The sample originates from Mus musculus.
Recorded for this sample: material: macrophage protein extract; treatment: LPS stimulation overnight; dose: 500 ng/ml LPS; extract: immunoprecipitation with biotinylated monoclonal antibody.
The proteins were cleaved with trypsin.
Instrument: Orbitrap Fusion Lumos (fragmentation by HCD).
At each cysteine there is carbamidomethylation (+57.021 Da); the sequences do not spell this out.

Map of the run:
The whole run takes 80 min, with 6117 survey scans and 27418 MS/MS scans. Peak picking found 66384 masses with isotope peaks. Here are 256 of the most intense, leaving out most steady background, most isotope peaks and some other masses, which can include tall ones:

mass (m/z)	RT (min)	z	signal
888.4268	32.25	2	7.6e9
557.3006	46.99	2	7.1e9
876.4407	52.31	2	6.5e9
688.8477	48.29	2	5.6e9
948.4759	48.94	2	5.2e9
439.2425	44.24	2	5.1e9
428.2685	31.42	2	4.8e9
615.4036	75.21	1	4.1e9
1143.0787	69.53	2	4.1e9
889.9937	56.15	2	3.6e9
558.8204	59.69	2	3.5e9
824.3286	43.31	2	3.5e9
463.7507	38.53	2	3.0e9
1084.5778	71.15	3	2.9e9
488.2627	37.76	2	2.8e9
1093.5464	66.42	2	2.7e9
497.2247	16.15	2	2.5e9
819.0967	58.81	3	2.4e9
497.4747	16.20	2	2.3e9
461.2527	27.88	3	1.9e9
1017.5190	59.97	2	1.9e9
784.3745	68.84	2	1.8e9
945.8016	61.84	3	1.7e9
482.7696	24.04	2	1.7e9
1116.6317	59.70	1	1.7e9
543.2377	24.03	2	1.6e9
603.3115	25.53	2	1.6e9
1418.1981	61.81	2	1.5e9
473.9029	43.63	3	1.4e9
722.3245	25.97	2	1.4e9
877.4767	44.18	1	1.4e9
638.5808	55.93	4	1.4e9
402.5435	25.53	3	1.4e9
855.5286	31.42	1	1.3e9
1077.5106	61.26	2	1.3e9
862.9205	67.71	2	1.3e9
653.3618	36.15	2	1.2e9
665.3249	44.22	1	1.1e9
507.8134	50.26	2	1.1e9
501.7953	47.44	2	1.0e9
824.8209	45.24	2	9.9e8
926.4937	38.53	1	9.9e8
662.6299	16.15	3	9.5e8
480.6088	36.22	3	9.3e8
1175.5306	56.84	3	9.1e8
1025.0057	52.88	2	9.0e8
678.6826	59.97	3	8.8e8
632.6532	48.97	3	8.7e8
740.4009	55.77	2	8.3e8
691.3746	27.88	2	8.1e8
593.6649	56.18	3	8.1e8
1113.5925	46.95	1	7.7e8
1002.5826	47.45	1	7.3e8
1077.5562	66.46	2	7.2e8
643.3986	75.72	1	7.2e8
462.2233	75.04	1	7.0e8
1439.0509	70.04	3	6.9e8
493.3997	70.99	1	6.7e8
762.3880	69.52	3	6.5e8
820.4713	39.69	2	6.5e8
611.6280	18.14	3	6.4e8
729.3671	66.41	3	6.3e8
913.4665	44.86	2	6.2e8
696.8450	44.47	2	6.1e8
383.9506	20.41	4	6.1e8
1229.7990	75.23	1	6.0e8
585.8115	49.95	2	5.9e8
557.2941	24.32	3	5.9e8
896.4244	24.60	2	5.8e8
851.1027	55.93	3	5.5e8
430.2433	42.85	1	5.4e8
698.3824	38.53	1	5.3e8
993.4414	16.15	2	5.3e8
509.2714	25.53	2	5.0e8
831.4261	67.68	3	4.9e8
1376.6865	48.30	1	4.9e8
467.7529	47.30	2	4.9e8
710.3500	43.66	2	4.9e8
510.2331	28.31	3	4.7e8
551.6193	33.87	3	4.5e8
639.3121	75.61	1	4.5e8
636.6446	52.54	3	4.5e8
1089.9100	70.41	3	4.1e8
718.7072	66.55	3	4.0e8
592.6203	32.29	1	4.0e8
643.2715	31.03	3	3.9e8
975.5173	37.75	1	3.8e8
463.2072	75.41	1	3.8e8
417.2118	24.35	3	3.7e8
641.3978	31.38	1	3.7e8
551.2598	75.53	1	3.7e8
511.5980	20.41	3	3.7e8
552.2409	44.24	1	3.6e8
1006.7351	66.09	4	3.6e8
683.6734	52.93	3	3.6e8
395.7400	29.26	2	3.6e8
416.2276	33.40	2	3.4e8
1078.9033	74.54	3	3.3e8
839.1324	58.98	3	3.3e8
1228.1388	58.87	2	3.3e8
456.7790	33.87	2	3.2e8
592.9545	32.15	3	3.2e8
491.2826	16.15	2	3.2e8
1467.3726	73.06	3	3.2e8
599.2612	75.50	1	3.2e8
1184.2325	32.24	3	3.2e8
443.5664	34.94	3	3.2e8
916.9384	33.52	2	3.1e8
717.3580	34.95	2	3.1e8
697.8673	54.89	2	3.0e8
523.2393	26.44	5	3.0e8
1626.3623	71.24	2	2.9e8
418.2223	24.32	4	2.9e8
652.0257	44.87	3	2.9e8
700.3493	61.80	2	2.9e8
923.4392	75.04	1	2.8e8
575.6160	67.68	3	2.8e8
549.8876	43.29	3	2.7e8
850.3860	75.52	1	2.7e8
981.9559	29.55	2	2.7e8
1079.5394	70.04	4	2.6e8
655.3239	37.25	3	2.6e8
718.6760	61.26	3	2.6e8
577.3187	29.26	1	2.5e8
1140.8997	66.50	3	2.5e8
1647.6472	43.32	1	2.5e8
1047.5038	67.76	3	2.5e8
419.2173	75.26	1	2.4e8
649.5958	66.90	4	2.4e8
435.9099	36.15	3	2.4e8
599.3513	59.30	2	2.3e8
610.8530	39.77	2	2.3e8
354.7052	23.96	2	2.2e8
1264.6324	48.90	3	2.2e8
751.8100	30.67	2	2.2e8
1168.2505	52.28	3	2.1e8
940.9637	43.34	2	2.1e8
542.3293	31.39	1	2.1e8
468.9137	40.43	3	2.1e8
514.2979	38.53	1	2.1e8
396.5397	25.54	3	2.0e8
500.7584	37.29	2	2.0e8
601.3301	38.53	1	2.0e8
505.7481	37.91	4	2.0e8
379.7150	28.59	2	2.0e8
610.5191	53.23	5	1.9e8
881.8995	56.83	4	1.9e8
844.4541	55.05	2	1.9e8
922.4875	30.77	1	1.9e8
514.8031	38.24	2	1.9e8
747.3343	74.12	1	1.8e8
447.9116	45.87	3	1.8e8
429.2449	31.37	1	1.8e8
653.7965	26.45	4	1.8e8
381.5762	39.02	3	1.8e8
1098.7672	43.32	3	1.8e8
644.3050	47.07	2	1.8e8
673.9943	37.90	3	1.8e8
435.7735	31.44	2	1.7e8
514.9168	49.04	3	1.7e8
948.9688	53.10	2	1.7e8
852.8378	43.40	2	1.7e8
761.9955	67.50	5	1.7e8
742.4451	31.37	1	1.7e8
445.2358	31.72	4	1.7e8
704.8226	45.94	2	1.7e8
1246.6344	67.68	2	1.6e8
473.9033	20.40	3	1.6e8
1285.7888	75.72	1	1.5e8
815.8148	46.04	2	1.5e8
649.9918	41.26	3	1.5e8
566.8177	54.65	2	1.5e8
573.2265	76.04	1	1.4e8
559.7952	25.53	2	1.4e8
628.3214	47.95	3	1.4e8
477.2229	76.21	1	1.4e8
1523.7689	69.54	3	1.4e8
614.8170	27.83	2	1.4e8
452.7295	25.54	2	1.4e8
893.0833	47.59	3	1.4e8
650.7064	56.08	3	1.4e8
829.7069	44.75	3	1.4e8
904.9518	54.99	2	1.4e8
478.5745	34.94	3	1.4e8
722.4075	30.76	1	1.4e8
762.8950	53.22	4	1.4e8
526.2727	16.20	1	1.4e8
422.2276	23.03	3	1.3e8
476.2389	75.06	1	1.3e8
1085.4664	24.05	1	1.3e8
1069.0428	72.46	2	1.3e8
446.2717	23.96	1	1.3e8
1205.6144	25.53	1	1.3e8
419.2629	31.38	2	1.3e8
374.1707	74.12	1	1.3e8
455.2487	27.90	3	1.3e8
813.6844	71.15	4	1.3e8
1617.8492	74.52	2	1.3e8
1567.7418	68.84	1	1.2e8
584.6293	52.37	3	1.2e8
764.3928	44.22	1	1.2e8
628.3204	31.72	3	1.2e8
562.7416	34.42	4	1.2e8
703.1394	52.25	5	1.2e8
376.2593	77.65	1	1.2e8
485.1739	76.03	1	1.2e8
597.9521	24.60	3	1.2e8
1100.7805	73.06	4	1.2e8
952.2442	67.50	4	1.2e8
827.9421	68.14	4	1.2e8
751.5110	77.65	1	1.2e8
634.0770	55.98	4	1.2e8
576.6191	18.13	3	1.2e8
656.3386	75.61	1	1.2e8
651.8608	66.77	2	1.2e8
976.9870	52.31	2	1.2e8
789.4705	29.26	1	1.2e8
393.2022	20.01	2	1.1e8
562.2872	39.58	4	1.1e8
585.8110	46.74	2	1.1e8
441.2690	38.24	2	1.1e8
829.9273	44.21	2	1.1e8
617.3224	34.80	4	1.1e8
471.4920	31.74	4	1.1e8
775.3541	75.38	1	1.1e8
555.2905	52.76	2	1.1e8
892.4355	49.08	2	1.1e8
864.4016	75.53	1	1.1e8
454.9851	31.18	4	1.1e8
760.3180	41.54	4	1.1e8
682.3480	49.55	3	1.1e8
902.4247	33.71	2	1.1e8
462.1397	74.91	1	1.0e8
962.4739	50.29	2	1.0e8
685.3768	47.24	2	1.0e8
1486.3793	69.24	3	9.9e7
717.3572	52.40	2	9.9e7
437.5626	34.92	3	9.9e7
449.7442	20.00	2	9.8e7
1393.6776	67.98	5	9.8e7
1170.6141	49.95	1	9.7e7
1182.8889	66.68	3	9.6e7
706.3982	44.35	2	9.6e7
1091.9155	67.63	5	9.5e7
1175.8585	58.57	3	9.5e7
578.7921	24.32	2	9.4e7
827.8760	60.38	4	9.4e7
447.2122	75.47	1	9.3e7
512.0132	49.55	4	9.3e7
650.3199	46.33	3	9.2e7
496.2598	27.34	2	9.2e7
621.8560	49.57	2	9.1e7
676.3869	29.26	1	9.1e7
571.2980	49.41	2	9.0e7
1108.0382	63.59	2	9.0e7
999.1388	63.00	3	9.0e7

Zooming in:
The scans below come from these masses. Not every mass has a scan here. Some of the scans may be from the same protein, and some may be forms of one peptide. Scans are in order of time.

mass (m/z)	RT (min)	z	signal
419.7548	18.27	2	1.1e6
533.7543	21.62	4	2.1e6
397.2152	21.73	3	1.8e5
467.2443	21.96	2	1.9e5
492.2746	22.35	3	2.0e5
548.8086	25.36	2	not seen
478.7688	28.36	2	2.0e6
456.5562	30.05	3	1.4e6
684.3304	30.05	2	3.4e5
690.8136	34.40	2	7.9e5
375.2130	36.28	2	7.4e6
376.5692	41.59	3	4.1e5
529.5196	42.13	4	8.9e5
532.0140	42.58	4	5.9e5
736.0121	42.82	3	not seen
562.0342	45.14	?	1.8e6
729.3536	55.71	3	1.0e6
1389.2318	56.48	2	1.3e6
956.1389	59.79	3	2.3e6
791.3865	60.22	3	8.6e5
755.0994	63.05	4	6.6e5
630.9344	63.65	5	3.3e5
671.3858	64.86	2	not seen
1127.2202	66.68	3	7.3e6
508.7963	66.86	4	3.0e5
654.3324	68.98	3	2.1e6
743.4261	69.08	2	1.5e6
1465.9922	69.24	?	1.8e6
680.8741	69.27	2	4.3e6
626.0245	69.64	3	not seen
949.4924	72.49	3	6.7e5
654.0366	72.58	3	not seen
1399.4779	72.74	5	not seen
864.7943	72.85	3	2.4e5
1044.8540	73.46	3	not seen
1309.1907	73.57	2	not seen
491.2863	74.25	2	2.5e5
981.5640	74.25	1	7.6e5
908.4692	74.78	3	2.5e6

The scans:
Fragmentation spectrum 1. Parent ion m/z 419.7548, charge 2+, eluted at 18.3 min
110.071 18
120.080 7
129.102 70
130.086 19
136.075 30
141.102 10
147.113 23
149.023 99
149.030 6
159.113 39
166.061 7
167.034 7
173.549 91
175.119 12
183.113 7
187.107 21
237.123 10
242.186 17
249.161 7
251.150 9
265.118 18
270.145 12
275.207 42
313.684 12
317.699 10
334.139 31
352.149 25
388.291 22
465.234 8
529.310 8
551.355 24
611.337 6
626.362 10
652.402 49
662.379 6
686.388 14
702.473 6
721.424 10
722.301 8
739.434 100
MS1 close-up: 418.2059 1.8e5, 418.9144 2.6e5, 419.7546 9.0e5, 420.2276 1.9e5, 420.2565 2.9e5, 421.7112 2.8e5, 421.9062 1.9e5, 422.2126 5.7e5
What each peak is:
147.113  y1 +K
275.207  y2 +K
388.291  y3 +I
551.355  y4 +Y
652.402  y5 +T
739.434  y6 +S
187.107  b2 +VS
129.102  y1-H2O
130.086  y1-NH3
317.699  y5-H2O²⁺
721.424  y6-H2O
270.145  b3-H2O
159.113  a2
237.123  internal-TY-CO
242.186  internal-IK
265.118  internal-TY
334.139  internal-STY-H2O
352.149  internal-STY
465.234  internal-STYI
136.075  imm(Y)
Shortlist:
1) VSTYIKK - 0.99

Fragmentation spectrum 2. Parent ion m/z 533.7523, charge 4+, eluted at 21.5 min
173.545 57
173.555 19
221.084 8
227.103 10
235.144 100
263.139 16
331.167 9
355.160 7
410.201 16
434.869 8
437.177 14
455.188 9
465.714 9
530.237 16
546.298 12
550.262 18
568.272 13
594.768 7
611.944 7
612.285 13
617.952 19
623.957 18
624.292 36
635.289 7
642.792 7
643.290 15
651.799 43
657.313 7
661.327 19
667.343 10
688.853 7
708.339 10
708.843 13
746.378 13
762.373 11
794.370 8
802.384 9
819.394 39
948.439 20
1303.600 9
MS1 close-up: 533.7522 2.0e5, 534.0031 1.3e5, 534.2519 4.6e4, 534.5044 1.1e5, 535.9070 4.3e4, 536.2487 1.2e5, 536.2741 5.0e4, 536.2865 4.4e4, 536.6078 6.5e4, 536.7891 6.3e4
What each peak is:
546.298  y4
661.327  y5 +D
331.167  y5²⁺
762.373  y6 +T
819.394  y7 +G
410.201  y7²⁺
948.439  y8 +E
651.799  y11²⁺ +PEQ
434.869  y11³⁺
708.339  y12²⁺ +L
623.957  y16³⁺
263.139  b2 +YV
465.714  y8-H2O²⁺
530.237  y9-NH3²⁺
642.792  y11-H2O²⁺
643.290  y11-NH3²⁺
235.144  a2
227.103  internal-PE
355.160  internal-PEQ
455.188  internal-ETSH
624.292  y16³⁺ iso1
708.843  y12²⁺ iso1
Shortlist:
1) YVETSHLPEQEGTDENRK - 0.90

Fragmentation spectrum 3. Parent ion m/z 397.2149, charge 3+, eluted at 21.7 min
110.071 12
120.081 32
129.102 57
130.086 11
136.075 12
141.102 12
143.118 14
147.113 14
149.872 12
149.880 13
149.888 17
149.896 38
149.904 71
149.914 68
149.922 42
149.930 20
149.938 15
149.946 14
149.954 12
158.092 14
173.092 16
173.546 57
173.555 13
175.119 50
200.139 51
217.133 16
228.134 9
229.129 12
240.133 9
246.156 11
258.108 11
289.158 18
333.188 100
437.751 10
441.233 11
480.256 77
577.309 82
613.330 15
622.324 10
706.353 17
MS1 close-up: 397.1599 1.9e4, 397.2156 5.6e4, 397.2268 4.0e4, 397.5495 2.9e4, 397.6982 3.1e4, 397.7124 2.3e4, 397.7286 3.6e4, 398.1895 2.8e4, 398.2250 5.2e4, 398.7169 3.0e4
What each peak is:
175.119  y1 +R
246.156  y2 +A
333.188  y3 +S
480.256  y4 +F
577.309  y5 +P
289.158  y5²⁺
706.353  y6 +E
228.134  b2 +NI
613.330  b5 +KQE
158.092  y1-NH3
229.129  y2-NH3
200.139  a2
258.108  internal-QE
120.081  imm(F)
Shortlist:
1) NIKQEPFSAR - 0.99

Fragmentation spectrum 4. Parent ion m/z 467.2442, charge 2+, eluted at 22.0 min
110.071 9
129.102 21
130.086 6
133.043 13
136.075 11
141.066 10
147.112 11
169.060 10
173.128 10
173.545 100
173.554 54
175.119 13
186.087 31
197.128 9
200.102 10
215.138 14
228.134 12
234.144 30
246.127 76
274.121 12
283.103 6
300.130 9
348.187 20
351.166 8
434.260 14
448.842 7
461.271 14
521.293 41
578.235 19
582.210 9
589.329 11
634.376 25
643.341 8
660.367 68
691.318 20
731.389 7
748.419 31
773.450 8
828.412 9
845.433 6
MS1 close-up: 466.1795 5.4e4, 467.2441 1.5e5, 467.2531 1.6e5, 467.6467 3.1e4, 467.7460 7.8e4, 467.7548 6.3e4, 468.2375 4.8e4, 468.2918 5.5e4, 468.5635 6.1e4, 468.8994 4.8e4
What each peak is:
147.112  y1 +K
234.144  y2 +S
348.187  y3 +N
461.271  y4 +I
589.329  y5 +Q
660.367  y6 +A
773.450  y7 +L
274.121  b2 +CL
129.102  y1-H2O
130.086  y1-NH3
643.341  y6-NH3
133.043  a1
246.127  a2
Shortlist:
1) CLAQINSK - 0.99
Likely interfering peptide: ANNLSSLSK [z=2] - b2 186.087, b3 300.130, y4 434.260, y5 521.293, y6 634.376, y7 748.419

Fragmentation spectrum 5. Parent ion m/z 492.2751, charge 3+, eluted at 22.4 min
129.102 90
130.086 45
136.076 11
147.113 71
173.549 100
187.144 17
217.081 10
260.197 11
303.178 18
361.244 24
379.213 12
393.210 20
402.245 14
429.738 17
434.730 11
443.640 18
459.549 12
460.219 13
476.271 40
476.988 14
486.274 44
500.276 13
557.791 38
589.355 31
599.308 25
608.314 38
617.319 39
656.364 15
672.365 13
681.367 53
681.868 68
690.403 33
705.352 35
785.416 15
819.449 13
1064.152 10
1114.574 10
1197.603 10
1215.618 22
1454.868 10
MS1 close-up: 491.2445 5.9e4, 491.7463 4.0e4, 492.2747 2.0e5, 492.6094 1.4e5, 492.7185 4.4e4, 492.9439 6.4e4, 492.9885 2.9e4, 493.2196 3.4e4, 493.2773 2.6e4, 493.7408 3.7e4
What each peak is:
147.113  y1 +K
260.197  y2 +I
361.244  y3 +T
476.271  y4 +D
589.355  y5 +L
690.403  y6 +T
819.449  y7 +E
617.319  y10²⁺ +REE
681.367  y11²⁺ +K
785.416  b6
393.210  b6²⁺
500.276  b8²⁺ +TL
1114.574  b9 +D
557.791  b9²⁺
1215.618  b10 +T
608.314  b10²⁺
129.102  y1-H2O
130.086  y1-NH3
672.365  y11-H2O²⁺
434.730  b7-H2O²⁺
1197.603  b10-H2O
599.308  b10-H2O²⁺
486.274  precursor-H2O³⁺
217.081  internal-DT
681.868  y11²⁺ iso1
Shortlist:
1) LKREEETLDTIK - 0.99

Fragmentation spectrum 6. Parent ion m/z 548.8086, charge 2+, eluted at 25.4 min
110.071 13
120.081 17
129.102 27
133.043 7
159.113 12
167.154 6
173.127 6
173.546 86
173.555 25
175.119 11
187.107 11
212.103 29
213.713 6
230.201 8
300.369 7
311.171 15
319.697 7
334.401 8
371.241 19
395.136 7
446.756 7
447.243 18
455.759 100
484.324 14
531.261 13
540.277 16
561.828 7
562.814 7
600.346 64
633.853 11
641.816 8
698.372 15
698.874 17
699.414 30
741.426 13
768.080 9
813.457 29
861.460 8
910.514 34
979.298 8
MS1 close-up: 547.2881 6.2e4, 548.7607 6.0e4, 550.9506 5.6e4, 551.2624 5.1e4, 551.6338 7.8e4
What each peak is:
175.119  y1 +R
371.241  y3 +PV
600.346  y5 +TQ
699.414  y6 +V
813.457  y7 +N
910.514  y8 +P
455.759  y8²⁺
187.107  b2 +VS
446.756  y8-H2O²⁺
447.243  y8-NH3²⁺
159.113  a2
212.103  internal-PN
311.171  internal-PNV
540.277  internal-PNVTQ
Shortlist:
1) VSPNVTQPVR - 0.99

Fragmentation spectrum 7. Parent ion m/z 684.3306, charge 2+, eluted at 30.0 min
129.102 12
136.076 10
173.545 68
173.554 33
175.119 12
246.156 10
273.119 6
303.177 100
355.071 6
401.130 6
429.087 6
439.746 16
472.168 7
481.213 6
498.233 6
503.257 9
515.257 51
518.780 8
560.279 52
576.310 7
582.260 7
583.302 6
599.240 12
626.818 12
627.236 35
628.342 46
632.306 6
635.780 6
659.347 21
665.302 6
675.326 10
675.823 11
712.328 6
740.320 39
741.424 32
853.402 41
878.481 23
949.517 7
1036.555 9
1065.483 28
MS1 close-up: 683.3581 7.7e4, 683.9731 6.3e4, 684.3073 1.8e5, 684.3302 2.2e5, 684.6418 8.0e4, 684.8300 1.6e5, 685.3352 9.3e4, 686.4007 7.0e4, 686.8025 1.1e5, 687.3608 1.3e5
What each peak is:
175.119  y1 +R
303.177  y2 +Q
515.257  y4 +PD
628.342  y5 +L
741.424  y6 +L
878.481  y7 +H
439.746  y7²⁺
949.517  y8 +A
1036.555  y9 +S
518.780  y9²⁺
583.302  y10²⁺ +E
626.818  y11²⁺ +S
627.236  b6
740.320  b7 +L
853.402  b8 +L
1065.483  b10 +PD
498.233  y4-NH3
401.130  b4-H2O
472.168  b5-H2O
599.240  a6
712.328  a7
675.326  precursor-H2O²⁺
675.823  precursor-NH3²⁺
Shortlist:
1) DSESAHLLPDQR - 0.99

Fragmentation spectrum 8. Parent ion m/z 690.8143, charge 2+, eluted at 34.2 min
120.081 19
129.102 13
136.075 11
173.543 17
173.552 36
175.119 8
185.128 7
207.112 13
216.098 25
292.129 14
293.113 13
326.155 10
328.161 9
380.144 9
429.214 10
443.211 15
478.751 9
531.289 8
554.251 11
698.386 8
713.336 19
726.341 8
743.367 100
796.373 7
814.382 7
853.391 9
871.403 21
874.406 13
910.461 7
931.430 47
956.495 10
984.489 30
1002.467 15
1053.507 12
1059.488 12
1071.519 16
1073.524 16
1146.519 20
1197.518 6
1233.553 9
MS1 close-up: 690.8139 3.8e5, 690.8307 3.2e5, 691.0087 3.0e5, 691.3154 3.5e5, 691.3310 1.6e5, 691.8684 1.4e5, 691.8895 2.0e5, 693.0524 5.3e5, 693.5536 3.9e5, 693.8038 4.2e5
What each peak is:
175.119  y1 +R
531.289  y4 +VQE
743.367  y6 +PD
874.406  y7 +M
931.430  y8 +G
1002.467  y9 +A
1059.488  y10 +G
1146.519  y11 +S
1233.553  y12 +S
726.341  y6-NH3
207.112  a2
216.098  internal-SGA
120.081  imm(F)
Shortlist:
1) FSSGAGMPDVQER - 0.99

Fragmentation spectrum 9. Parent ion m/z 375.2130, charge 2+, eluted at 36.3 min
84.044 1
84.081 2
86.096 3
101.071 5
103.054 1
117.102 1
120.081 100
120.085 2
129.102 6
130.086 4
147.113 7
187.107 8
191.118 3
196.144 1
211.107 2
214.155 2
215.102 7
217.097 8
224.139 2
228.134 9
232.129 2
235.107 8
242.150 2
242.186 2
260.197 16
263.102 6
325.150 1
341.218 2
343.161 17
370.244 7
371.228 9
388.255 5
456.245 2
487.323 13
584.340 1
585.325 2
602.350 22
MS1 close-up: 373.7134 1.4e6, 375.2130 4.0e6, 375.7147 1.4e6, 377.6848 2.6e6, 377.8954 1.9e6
What each peak is: no ion series assigned
Shortlist: unknown

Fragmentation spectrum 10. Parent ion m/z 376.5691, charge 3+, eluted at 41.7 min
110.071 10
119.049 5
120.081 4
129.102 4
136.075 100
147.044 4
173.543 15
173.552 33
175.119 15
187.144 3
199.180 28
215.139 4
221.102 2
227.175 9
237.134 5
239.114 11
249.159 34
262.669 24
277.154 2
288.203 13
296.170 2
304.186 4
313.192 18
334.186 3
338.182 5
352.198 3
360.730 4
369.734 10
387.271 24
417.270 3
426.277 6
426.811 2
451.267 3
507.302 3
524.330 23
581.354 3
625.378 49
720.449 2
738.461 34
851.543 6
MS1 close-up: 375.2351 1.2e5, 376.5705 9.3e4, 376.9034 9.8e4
What each peak is:
175.119  y1 +R
288.203  y2 +I
387.271  y3 +V
524.330  y4 +H
262.669  y4²⁺
625.378  y5 +T
313.192  y5²⁺
738.461  y6 +L
369.734  y6²⁺
851.543  y7 +I
426.277  y7²⁺
277.154  b2 +YI
507.302  y4-NH3
304.186  y5-H2O²⁺
720.449  y6-H2O
360.730  y6-H2O²⁺
417.270  y7-H2O²⁺
249.159  a2
187.144  internal-LT-CO
199.180  internal-II-CO
215.139  internal-LT
221.102  internal-TH-H2O
227.175  internal-II
237.134  internal-HV
239.114  internal-TH
334.186  internal-LTH-H2O
338.182  internal-THV
352.198  internal-LTH
451.267  internal-LTHV
110.071  imm(H)
136.075  imm(Y)
Shortlist:
1) YIILTHVIR - 0.99

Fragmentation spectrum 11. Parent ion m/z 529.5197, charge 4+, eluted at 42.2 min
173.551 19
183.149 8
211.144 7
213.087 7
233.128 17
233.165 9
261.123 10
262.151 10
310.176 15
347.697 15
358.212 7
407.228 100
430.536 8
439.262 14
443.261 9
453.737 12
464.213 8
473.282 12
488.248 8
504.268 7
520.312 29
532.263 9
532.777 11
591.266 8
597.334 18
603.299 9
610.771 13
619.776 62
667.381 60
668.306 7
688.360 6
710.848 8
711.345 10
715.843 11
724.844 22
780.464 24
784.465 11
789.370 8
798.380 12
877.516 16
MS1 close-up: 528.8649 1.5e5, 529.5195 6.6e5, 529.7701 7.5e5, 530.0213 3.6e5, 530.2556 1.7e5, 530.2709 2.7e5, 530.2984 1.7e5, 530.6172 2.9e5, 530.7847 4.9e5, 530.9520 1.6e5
What each peak is:
310.176  y2 +YK
407.228  y3 +P
520.312  y4 +L
667.381  y5 +F
780.464  y6 +L
877.516  y7 +P
439.262  y7²⁺
711.345  y12²⁺
443.261  b4
597.334  b6 +PG
347.697  b7²⁺ +P
453.737  b9²⁺ +PD
591.266  b11²⁺ +CD
619.776  b12²⁺ +G
668.306  b13²⁺ +P
724.844  b14²⁺ +L
798.380  b15²⁺ +F
262.151  b5-NH3²⁺
610.771  b12-H2O²⁺
715.843  b14-H2O²⁺
789.370  b15-H2O²⁺
183.149  internal-PL-CO
211.144  internal-PL
213.087  internal-PD
233.128  internal-PY-CO
261.123  internal-PY
358.212  internal-PLF
464.213  internal-PGPPD
Shortlist:
1) KKGEPGPPDCDGPLFLPYK - 0.99

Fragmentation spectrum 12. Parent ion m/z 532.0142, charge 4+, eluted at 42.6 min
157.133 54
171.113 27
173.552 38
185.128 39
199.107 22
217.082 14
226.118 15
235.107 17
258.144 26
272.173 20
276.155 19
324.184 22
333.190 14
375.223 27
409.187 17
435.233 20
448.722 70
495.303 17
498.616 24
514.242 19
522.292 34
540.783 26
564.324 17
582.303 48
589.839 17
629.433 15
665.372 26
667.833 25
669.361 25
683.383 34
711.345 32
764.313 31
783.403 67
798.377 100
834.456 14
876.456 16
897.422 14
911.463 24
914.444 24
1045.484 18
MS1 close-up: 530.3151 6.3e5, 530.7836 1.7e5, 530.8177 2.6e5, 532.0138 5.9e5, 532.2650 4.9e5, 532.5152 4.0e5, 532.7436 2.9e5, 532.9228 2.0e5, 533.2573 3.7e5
What each peak is:
276.155  y2 +EK
375.223  y3 +V
522.292  y4 +F
669.361  y5 +F
783.403  y6 +N
914.444  y7 +M
1045.484  y8 +M
185.128  b2 +IA
540.783  b10²⁺
258.144  y2-H2O
897.422  y7-NH3
448.722  y7-H2O²⁺
514.242  y8-H2O²⁺
157.133  a2
171.113  internal-PT-CO
199.107  internal-PT
226.118  internal-PQ
409.187  internal-NFF
Shortlist:
1) IAPTPHHTPQMMNFFVEK - 0.90
Likely interfering peptide: RIPQSTLSEFYPR [z=3] - y2 272.173, y3 435.233, b4 495.303, y4 582.303, b6 683.383, y5 711.345, y6 798.377, y7 911.463

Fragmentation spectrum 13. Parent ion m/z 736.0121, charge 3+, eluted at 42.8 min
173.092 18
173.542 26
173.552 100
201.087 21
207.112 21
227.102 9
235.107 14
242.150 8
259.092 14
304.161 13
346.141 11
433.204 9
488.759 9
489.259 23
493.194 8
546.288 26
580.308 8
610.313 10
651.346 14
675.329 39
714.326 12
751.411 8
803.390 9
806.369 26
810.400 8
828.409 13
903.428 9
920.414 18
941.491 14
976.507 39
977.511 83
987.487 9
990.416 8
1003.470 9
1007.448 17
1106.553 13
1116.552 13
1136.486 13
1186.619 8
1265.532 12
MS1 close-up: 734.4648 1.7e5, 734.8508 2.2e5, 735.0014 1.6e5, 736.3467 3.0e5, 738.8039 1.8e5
What each peak is:
304.161  y2 +ER
433.204  y3 +E
546.288  y4 +L
675.329  y5 +E
806.369  y6 +M
920.414  y7 +N
1007.448  y8 +S
1136.486  y9 +E
1265.532  y10 +E
810.400  y13²⁺ +KLL
1003.470  y16²⁺ +EQE
201.087  b2 +AE
828.409  b7
941.491  b8 +L
990.416  y8-NH3
173.092  a2
Shortlist:
1) AEEQEKLLEESNMELEER - 0.99
Likely interfering peptide: FSEEPEVAANFTK [z=2] - b2 235.107, b4 493.194, y5 580.308, y6 651.346, y9 976.507

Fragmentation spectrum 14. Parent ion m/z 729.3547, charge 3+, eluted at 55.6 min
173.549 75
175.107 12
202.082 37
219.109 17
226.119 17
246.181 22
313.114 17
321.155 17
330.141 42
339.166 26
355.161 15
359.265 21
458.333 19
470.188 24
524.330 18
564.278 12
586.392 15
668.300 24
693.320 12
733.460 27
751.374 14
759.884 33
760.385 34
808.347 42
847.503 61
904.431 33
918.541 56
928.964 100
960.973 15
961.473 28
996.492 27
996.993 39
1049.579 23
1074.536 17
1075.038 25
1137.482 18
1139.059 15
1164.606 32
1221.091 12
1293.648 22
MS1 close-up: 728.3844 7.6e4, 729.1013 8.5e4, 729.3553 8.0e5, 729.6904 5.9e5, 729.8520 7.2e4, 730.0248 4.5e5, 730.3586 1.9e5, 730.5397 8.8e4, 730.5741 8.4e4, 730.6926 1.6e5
What each peak is:
246.181  y2 +VK
359.265  y3 +L
458.333  y4 +V
586.392  y5 +Q
733.460  y6 +F
847.503  y7 +N
918.541  y8 +A
1049.579  y9 +M
1164.606  y10 +D
1293.648  y11 +E
759.884  y13²⁺ +PQ
928.964  y17²⁺
202.082  b2 +SN
330.141  b3 +Q
668.300  b7
1137.482  b11
751.374  y13-NH3²⁺
313.114  b3-NH3
226.119  internal-QP
339.166  internal-PGPS
355.161  internal-PQE
470.188  internal-PQED
564.278  internal-PGPSPQ
760.385  y13²⁺ iso1
Shortlist:
1) SNQPGPSPQEDMANFQVLVK - 0.99

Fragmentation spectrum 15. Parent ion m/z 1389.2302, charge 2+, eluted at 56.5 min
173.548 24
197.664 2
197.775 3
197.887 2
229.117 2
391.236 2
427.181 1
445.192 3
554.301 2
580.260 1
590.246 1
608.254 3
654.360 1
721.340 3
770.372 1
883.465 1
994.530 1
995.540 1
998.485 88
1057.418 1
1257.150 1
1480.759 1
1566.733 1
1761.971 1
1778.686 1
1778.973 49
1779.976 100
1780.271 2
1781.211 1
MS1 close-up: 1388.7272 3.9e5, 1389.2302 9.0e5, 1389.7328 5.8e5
What each peak is:
998.485  y8
1779.976  b15
1761.971  b15-H2O
229.117  internal-LD
Shortlist:
1) LIEQLGLDDRELVREQTSHLEQR - 0.45

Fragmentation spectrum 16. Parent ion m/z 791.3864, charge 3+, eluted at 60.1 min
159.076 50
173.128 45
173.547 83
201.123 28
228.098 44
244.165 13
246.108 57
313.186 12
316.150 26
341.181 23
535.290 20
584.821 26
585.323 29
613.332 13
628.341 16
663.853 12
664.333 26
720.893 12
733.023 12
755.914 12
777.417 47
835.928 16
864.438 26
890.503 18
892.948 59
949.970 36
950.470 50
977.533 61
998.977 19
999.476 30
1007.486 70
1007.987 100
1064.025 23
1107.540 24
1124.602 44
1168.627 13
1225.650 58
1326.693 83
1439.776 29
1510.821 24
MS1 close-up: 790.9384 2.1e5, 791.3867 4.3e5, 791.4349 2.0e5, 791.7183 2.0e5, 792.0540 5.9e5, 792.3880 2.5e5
What each peak is:
535.290  y4
664.333  y5 +E
777.417  y6 +L
890.503  y7 +I
977.533  y8 +S
1124.602  y9 +F
1225.650  y10 +T
613.332  y10²⁺
1326.693  y11 +T
663.853  y11²⁺
1439.776  y12 +L
1510.821  y13 +A
755.914  y13²⁺
835.928  y14²⁺ +C
864.438  y15²⁺ +G
892.948  y16²⁺ +G
949.970  y17²⁺ +N
1007.486  y18²⁺ +D
1064.025  y19²⁺ +L
1107.540  y20²⁺ +S
159.076  b2 +SA
246.108  b3 +S
998.977  y18-NH3²⁺
228.098  b3-H2O
341.181  b4-H2O
173.128  internal-SL-CO
201.123  internal-SL
316.150  internal-SLD
950.470  y17²⁺ iso1
999.476  y18-NH3²⁺ iso1
1007.987  y18²⁺ iso1
Shortlist:
1) SASLDNGGCALTTFSILEEMKK - 0.99

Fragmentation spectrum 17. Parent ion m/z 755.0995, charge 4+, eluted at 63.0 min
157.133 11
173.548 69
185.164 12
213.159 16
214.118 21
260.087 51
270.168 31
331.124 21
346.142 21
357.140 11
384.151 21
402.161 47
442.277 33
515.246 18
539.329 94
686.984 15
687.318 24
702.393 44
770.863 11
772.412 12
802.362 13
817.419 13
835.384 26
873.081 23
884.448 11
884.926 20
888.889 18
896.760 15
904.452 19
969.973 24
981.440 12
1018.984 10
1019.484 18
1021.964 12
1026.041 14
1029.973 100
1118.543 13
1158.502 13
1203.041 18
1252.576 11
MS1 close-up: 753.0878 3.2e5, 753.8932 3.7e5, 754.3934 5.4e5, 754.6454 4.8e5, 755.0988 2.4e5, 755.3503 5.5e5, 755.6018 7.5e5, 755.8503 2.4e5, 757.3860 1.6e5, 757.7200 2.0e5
What each peak is:
442.277  y4
1021.964  y18²⁺
260.087  b3 +SGD
331.124  b4 +A
402.161  b5 +A
515.246  b6 +I
384.151  b5-H2O
Shortlist:
1) SGDAAIVDM(ox)VPGKPM(ox)CVESFSDYSPLGR - 0.50
2) SGDAAIVDMVPGKP(ox)M(ox)CVESFSDYSPLGR - 0.05
The site of the modification is ambiguous.

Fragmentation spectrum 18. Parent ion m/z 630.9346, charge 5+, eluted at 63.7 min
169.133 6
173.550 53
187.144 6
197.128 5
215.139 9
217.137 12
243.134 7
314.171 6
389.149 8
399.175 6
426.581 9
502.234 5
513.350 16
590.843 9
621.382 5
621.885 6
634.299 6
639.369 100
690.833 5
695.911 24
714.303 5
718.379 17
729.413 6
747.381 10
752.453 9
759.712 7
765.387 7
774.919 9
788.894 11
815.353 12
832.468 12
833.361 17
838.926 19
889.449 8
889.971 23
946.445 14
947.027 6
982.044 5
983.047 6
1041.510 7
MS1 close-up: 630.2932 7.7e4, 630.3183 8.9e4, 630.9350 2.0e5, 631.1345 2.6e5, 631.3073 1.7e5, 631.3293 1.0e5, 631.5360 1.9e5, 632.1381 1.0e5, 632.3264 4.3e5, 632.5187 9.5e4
What each peak is:
513.350  y4
590.843  y10²⁺
639.369  y11²⁺ +P
426.581  y11³⁺
695.911  y12²⁺ +L
752.453  y13²⁺ +I
832.468  y14²⁺ +C
982.044  y17²⁺ +ALD
833.361  b9
946.445  b10 +L
714.303  b8-H2O
815.353  b9-H2O
1041.510  b11-H2O
187.144  internal-TL-CO
197.128  internal-TL-H2O
215.139  internal-TL
243.134  internal-LE
314.171  internal-LEA
389.149  internal-LDC
502.234  internal-LDCI
Shortlist:
1) KDGS(fo)ASGTTLLEALDCILPPTRPTDKPLR - 0.10
2) KDGSAS(fo)GTTLLEALDCILPPTRPTDKPLR - 0.10
3) (fo)-KDGSASGTTLLEALDCILPPTRPTDKPLR - 0.10
4) KDGSASGT(fo)TLLEALDCILPPTRPTDKPLR - 0.05
The site of the modification is ambiguous.

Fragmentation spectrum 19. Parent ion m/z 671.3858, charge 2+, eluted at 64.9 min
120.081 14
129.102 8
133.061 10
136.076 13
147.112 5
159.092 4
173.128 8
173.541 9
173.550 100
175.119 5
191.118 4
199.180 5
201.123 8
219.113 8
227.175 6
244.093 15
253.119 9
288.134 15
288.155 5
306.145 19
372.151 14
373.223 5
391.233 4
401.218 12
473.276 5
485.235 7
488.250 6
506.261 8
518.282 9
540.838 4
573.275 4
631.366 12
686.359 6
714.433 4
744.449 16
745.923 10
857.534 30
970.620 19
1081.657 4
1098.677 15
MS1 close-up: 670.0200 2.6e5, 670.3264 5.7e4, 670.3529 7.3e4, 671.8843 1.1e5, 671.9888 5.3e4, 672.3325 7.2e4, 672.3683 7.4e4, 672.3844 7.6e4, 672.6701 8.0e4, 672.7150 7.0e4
What each peak is:
147.112  y1 +K
518.282  y4 +LEE
631.366  y5 +L
744.449  y6 +L
857.534  y7 +L
970.620  y8 +I
1098.677  y9 +Q
244.093  b2 +DQ
372.151  b3 +Q
485.235  b4 +I
129.102  y1-H2O
1081.657  y9-NH3
540.838  y9-H2O²⁺
Shortlist:
1) DQQILLLLEEK - 0.99

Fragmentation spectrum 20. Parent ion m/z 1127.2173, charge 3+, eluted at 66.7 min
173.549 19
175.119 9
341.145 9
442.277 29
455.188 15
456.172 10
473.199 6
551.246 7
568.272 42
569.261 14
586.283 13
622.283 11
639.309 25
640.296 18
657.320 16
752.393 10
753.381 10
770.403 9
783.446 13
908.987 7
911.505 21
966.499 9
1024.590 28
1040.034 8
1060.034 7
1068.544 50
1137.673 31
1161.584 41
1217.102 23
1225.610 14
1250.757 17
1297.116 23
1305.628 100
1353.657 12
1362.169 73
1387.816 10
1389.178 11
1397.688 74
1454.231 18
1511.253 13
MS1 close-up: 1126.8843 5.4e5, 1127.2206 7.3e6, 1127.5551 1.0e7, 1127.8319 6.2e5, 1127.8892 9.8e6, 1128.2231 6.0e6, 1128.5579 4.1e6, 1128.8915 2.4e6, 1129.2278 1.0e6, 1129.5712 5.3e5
What each peak is: no ion series assigned
Shortlist: no reliable match

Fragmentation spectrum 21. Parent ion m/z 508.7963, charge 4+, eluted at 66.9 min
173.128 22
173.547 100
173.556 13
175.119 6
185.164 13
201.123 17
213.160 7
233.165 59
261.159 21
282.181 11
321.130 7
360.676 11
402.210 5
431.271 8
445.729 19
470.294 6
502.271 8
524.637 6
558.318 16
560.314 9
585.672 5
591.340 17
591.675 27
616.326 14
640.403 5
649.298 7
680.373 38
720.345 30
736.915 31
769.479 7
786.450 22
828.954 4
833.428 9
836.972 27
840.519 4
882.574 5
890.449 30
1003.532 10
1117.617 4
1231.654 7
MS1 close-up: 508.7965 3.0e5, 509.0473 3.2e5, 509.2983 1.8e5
What each peak is:
175.119  y1 +R
431.271  y3 +QK
560.314  y4 +E
720.345  y5 +C
360.676  y5²⁺
833.428  y6 +L
890.449  y7 +G
445.729  y7²⁺
1003.532  y8 +L
502.271  y8²⁺
1231.654  y10 +DL
616.326  y10²⁺
680.373  y11²⁺ +K
736.915  y12²⁺ +I
786.450  y13²⁺ +V
524.637  y13³⁺
836.972  y14²⁺ +T
558.318  y14³⁺
591.340  y15³⁺ +V
261.159  b2 +FL
233.165  a2
173.128  internal-VT-CO
185.164  internal-LV-CO
201.123  internal-VT
213.160  internal-LV
470.294  internal-IKDL
591.675  y15³⁺ iso1
Shortlist:
1) FLVTVIKDLLGLCEQKR - 0.99

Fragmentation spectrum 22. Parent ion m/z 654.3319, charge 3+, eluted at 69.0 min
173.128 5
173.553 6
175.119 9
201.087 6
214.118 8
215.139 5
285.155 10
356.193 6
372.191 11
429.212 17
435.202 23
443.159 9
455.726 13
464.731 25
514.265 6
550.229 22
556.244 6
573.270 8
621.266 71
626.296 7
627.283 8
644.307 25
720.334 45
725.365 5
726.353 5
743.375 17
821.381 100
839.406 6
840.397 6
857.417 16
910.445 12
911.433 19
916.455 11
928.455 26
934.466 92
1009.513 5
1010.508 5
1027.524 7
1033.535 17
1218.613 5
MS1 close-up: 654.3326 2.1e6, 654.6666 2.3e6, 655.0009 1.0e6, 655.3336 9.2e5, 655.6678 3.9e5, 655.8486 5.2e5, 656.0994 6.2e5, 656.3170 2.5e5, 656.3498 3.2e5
What each peak is:
175.119  y1 +R
435.202  y3 +ME
550.229  y4 +D
621.266  y5 +A
720.334  y6 +V
821.381  y7 +T
934.466  y8 +L
1033.535  y9 +V
1218.613  y11 +NA
573.270  b5
644.307  b6 +A
743.375  b7 +V
857.417  b8 +N
928.455  b9 +A
1027.524  b10 +V
916.455  y8-H2O
443.159  b4-NH3
556.244  b5-NH3
626.296  b6-H2O
627.283  b6-NH3
725.365  b7-H2O
726.353  b7-NH3
839.406  b8-H2O
840.397  b8-NH3
910.445  b9-H2O
911.433  b9-NH3
1009.513  b10-H2O
201.087  internal-AE
214.118  internal-VN
215.139  internal-LT
285.155  internal-AVN
356.193  internal-AVNA
1010.508  b10-H2O iso1
Shortlist:
1) QMAEIAVNAVLTVADMER - 0.99

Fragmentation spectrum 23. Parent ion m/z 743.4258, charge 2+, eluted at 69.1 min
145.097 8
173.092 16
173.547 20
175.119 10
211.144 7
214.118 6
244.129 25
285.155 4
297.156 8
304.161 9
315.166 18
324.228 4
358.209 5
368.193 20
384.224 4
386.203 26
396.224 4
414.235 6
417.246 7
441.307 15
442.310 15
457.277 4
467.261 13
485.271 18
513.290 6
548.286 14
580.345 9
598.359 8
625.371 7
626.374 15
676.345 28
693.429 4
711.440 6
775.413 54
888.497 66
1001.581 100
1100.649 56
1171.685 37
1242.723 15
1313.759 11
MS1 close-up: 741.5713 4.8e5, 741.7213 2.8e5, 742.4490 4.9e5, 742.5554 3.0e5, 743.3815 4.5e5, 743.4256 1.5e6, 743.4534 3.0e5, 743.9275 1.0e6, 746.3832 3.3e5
What each peak is:
175.119  y1 +R
304.161  y2 +E
417.246  y3 +L
548.286  y4 +M
676.345  y5 +Q
775.413  y6 +V
888.497  y7 +L
1001.581  y8 +L
1100.649  y9 +V
1171.685  y10 +A
1242.723  y11 +A
1313.759  y12 +A
173.092  b2 +TA
244.129  b3 +A
315.166  b4 +A
386.203  b5 +A
485.271  b6 +V
598.359  b7 +L
711.440  b8 +L
297.156  b4-H2O
368.193  b5-H2O
467.261  b6-H2O
580.345  b7-H2O
693.429  b8-H2O
145.097  a2
358.209  a5
457.277  a6
214.118  internal-AAA
285.155  internal-AAAA
Shortlist:
1) TAAAAVLLVQMLER - 0.99

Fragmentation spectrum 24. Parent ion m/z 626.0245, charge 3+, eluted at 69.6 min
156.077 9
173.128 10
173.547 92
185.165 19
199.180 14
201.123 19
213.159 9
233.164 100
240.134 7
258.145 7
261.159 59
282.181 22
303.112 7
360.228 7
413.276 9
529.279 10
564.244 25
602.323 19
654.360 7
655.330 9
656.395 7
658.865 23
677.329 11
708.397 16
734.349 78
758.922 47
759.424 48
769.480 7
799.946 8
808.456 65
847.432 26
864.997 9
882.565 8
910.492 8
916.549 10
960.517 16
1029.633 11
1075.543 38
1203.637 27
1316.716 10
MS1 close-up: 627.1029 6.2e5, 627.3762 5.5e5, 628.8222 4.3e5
Against scan 21, the neutral mass is about 156.10 Da lighter. Recurring here: scan 21's b2. Moved by the same mass: that scan's y5 to 564.244 (y4 here), y6 to 677.329 (y5 here), y7 to 734.349 (y6 here), y8 to 847.432 (y7 here), y10 to 1075.543 (y9 here).
What each peak is:
564.244  y4
677.329  y5 +L
734.349  y6 +G
847.432  y7 +L
960.517  y8 +L
1075.543  y9 +D
1203.637  y10 +K
602.323  y10²⁺
1316.716  y11 +I
658.865  y11²⁺
708.397  y12²⁺ +V
758.922  y13²⁺ +T
808.456  y14²⁺ +V
864.997  y15²⁺ +L
261.159  b2 +FL
360.228  b3 +V
916.549  b8
1029.633  b9 +L
258.145  y2-NH3
799.946  y14-NH3²⁺
233.164  a2
173.128  internal-VT-CO
185.165  internal-LV-CO
201.123  internal-VT
213.159  internal-LV
413.276  internal-LVTV
759.424  y13²⁺ iso1
Shortlist:
1) FLVTVIKDLLGLCEQK - 0.99

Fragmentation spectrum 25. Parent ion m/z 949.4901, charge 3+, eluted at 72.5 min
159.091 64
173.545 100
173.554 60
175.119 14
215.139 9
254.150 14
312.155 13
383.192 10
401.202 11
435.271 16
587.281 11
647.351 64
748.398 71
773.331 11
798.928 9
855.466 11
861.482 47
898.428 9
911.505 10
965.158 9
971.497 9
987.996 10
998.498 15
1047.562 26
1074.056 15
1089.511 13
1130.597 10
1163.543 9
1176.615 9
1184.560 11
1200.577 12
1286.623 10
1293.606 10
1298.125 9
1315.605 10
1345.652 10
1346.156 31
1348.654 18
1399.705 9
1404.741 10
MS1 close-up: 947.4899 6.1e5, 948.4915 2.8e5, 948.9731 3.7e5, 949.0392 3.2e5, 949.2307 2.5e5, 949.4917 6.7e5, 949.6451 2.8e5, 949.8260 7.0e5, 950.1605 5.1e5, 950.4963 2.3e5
What each peak is:
175.119  y1 +R
435.271  y3 +LF
647.351  y5 +PD
748.398  y6 +T
861.482  y7 +L
1047.562  y8 +W
1348.654  y11 +GDE
1074.056  y18²⁺
1130.597  y19²⁺ +L
401.202  b4
587.281  b5 +W
312.155  b3-H2O
383.192  b4-H2O
215.139  internal-LT
159.091  imm(W)
Shortlist:
1) ESLAWLSLVKEELGDEWLTPDLFR - 0.90

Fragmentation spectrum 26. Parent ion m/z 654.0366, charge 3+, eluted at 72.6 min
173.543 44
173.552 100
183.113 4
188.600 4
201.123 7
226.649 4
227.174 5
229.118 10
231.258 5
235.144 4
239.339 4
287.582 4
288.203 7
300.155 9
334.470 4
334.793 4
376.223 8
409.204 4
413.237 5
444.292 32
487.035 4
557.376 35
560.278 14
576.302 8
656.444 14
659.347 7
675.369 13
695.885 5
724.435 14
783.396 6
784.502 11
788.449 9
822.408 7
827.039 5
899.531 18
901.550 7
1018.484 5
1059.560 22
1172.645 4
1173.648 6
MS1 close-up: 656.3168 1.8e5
What each peak is:
288.203  y2 +LR
444.292  y4 +GV
557.376  y5 +L
656.444  y6 +V
784.502  y7 +Q
899.531  y8 +D
1059.560  y9 +C
1172.645  y10 +L
229.118  b2 +VE
300.155  b3 +A
413.237  b4 +L
576.302  b5 +Y
675.369  b6 +V
788.449  b7 +L
201.123  a2
227.174  internal-LL
376.223  internal-LYV
1173.648  y10 iso1
Shortlist:
1) VEALYVLLCDQVLGVLR - 0.99

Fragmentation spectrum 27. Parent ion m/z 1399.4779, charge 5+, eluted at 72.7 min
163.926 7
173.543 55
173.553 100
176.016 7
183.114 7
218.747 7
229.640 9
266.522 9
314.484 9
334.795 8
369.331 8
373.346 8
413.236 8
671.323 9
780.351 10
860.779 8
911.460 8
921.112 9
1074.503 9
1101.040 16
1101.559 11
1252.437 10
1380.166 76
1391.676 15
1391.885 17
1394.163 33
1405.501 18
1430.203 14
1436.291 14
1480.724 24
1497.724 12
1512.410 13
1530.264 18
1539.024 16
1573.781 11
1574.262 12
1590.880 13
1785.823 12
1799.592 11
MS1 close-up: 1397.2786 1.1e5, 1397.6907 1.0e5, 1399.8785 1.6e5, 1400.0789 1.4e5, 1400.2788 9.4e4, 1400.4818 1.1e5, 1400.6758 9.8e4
What each peak is: no ion series assigned
Shortlist: unidentified

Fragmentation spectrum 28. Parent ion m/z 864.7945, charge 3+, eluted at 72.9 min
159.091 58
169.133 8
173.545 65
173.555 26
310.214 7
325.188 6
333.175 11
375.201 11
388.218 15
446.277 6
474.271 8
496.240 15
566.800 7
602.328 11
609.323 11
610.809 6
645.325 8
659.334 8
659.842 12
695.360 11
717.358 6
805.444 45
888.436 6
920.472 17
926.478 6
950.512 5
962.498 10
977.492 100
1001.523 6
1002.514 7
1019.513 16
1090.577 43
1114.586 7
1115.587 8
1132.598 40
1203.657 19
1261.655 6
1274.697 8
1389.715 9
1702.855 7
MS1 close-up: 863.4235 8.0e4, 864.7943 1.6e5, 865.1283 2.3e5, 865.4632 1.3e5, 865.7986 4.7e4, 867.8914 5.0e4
What each peak is:
333.175  y3 +ADK
496.240  y4 +Y
609.323  y5 +L
805.444  y7 +PV
920.472  y8 +D
977.492  y9 +G
1090.577  y10 +L
1203.657  y11 +L
1274.697  y12 +A
375.201  b4
474.271  b5 +V
602.328  b6 +Q
962.498  b10
1019.513  b11 +G
1132.598  b12 +L
1389.715  b14 +WA
1114.586  b12-H2O
446.277  a5
310.214  internal-PVL
659.334  internal-PVLYAD
159.091  imm(W)
1115.587  b12-H2O iso1
Shortlist:
1) AVFGVQSTTAGLWALLGDPVLYADK - 0.99

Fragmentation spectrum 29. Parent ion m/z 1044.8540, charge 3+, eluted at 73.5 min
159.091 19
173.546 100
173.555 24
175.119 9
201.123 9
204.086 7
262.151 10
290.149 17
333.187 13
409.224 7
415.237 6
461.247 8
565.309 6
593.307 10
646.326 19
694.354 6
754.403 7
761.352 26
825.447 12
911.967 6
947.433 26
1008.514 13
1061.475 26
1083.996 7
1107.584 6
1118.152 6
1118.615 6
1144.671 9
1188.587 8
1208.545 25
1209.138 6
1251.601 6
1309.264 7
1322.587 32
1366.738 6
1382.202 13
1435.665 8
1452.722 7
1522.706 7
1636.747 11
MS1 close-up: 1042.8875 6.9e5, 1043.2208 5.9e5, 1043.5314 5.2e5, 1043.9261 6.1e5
What each peak is:
175.119  y1 +R
262.151  y2 +S
333.187  y3 +A
461.247  y4 +Q
646.326  y6 +GQ
761.352  y7 +D
947.433  y8 +W
1061.475  y9 +N
1208.545  y10 +F
1322.587  y11 +N
1435.665  y12 +L
1522.706  y13 +S
1636.747  y14 +N
290.149  b3 +AAF
593.307  b6 +FGV
694.354  b7 +T
1008.514  b10 +SNL
1107.584  b11 +V
565.309  a6
201.123  internal-VT
159.091  imm(W)
Shortlist:
1) AAFFGVTSNLVLYLNSLNFNWDGQQASR - 0.99

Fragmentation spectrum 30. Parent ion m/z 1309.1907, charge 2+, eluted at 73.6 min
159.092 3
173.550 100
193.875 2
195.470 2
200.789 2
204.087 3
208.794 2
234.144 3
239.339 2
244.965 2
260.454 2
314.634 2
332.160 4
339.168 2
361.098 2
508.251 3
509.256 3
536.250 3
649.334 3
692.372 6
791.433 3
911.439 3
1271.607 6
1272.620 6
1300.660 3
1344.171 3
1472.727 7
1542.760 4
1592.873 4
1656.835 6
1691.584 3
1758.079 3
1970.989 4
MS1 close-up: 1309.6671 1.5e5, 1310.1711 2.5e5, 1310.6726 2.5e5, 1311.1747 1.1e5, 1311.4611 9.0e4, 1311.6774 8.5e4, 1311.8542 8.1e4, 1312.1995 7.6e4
What each peak is: no ion series assigned
Shortlist: none found

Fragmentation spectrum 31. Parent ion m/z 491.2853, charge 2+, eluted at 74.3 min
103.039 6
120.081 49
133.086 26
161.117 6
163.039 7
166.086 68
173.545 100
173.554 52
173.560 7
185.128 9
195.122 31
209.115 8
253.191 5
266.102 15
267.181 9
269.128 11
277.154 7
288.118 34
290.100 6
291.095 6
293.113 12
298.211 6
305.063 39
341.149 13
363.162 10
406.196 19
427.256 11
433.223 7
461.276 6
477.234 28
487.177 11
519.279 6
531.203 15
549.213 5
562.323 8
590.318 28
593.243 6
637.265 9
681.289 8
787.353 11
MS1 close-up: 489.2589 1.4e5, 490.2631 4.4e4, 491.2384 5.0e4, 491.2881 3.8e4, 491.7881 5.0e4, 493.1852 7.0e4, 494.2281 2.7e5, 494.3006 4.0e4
What each peak is:
166.086  y1 +F
185.128  b2 +IA
298.211  b3 +I
461.276  b4 +Y
590.318  b5 +E
562.323  a5
406.196  internal-IYE
477.234  internal-AIYE
519.279  internal-IYEL
120.081  imm(F)
Shortlist:
1) IAIYELLF - 0.98

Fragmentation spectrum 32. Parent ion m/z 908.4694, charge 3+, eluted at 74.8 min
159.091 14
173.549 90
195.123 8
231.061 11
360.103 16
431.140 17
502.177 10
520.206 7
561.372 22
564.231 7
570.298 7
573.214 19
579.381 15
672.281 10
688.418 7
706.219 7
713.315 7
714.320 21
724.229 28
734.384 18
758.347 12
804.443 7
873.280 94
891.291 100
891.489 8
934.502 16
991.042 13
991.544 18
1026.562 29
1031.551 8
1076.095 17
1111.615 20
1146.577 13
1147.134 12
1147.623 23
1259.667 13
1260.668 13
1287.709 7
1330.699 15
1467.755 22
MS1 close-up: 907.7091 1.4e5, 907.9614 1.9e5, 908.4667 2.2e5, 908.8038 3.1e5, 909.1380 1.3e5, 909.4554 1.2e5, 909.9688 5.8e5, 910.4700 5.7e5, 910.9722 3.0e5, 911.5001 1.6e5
What each peak is:
688.418  y6
934.502  y17²⁺
991.042  y18²⁺ +L
1026.562  y19²⁺ +A
1076.095  y20²⁺ +V
1111.615  y21²⁺ +A
1147.134  y22²⁺ +A
231.061  b2 +DD
360.103  b3 +E
431.140  b4 +A
502.177  b5 +A
573.214  b6 +A
672.281  b7 +V
991.544  y18²⁺ iso1
Shortlist:
1) DDEAAAVALSSLVHALDELN(deam)MVAIVR - 0.75

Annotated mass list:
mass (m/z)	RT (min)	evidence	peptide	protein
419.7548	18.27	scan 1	VSTYIKK	Eef1a1
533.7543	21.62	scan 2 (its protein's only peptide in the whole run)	YVETSHLPEQEGTDENRK	Igsf6 (rests on one peptide)
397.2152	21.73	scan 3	NIKQEPFSAR	Soat1
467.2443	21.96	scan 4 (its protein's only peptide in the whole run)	CLAQINSK	Slc7a2 (or a close relative) (rests on one peptide)
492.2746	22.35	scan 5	LKREEETLDTIK	Ddx19a
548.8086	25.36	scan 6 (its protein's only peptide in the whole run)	VSPNVTQPVR	Nol9 (rests on one peptide)
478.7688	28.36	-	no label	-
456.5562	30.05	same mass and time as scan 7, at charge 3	DSESAHLLPDQR	Slc15a3
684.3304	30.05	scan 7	DSESAHLLPDQR	Slc15a3
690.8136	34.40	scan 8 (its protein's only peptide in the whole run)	FSSGAGMPDVQER	Ikbke (rests on one peptide)
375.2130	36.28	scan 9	no label	-
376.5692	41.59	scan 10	YIILTHVIR	Elmo1
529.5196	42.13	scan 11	KKGEPGPPDCDGPLFLPYK	Rrbp1
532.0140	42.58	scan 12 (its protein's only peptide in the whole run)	IAPTPHHTPQMMNFFVEK	Alas1 (rests on one peptide)
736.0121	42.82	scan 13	AEEQEKLLEESNMELEER	Kif3a
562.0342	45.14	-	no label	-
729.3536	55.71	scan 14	SNQPGPSPQEDMANFQVLVK	Slc15a3
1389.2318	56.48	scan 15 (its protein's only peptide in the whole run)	LIEQLGLDDRELVREQTSHLEQR (only a guess)	Syne1, if the peptide is right (rests on one peptide)
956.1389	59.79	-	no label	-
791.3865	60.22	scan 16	SASLDNGGCALTTFSILEEMKK	Soat1
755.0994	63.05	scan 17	SGDAAIVDM(ox)VPGKPM(ox)CVESFSDYSPLGR (uncertain)	a variant or close relative of Eef1a1, if the peptide is right
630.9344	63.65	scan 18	KDGS(fo)ASGTTLLEALDCILPPTRPTDKPLR (only a guess)	Eef1a1, if the peptide is right
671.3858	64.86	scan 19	DQQILLLLEEK	Akap13
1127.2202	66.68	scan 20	no label	-
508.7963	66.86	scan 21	FLVTVIKDLLGLCEQKR	Xpo1
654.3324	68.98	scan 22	QMAEIAVNAVLTVADMER	Cct5
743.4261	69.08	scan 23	TAAAAVLLVQMLER	Slc15a3
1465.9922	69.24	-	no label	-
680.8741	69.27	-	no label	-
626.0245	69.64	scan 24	FLVTVIKDLLGLCEQK	Xpo1
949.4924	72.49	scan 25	ESLAWLSLVKEELGDEWLTPDLFR	Dera
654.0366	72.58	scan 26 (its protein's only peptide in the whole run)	VEALYVLLCDQVLGVLR	Tnfaip2 (rests on one peptide)
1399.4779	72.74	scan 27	no label	-
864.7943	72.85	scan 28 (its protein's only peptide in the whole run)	AVFGVQSTTAGLWALLGDPVLYADK	Cln8 (rests on one peptide)
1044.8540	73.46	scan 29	AAFFGVTSNLVLYLNSLNFNWDGQQASR	Slc15a3
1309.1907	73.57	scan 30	no label	-
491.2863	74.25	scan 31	IAIYELLF	Rps10
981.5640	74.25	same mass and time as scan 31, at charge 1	IAIYELLF	Rps10
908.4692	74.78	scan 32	DDEAAAVALSSLVHALDELN(deam)MVAIVR (uncertain)	Xrcc5, if the peptide is right

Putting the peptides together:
- Scans 3 and 16: 2 peptides of Sterol O-acyltransferase 1 (Soat1, Q61263). These scans cover residues 74-95 and 341-350 of its 540 residues.
- Scans 7, 14, 23 and 29: 4 peptides of Solute carrier family 15 member 3 (Slc15a3, Q8BPX9). These scans cover residues 33-74 and 282-313 of its 578 residues.
- Scans 21 and 24: 2 peptides of Exportin-1 (Xpo1, Q6P5F9). These scans cover residues 516-532 of its 1071 residues.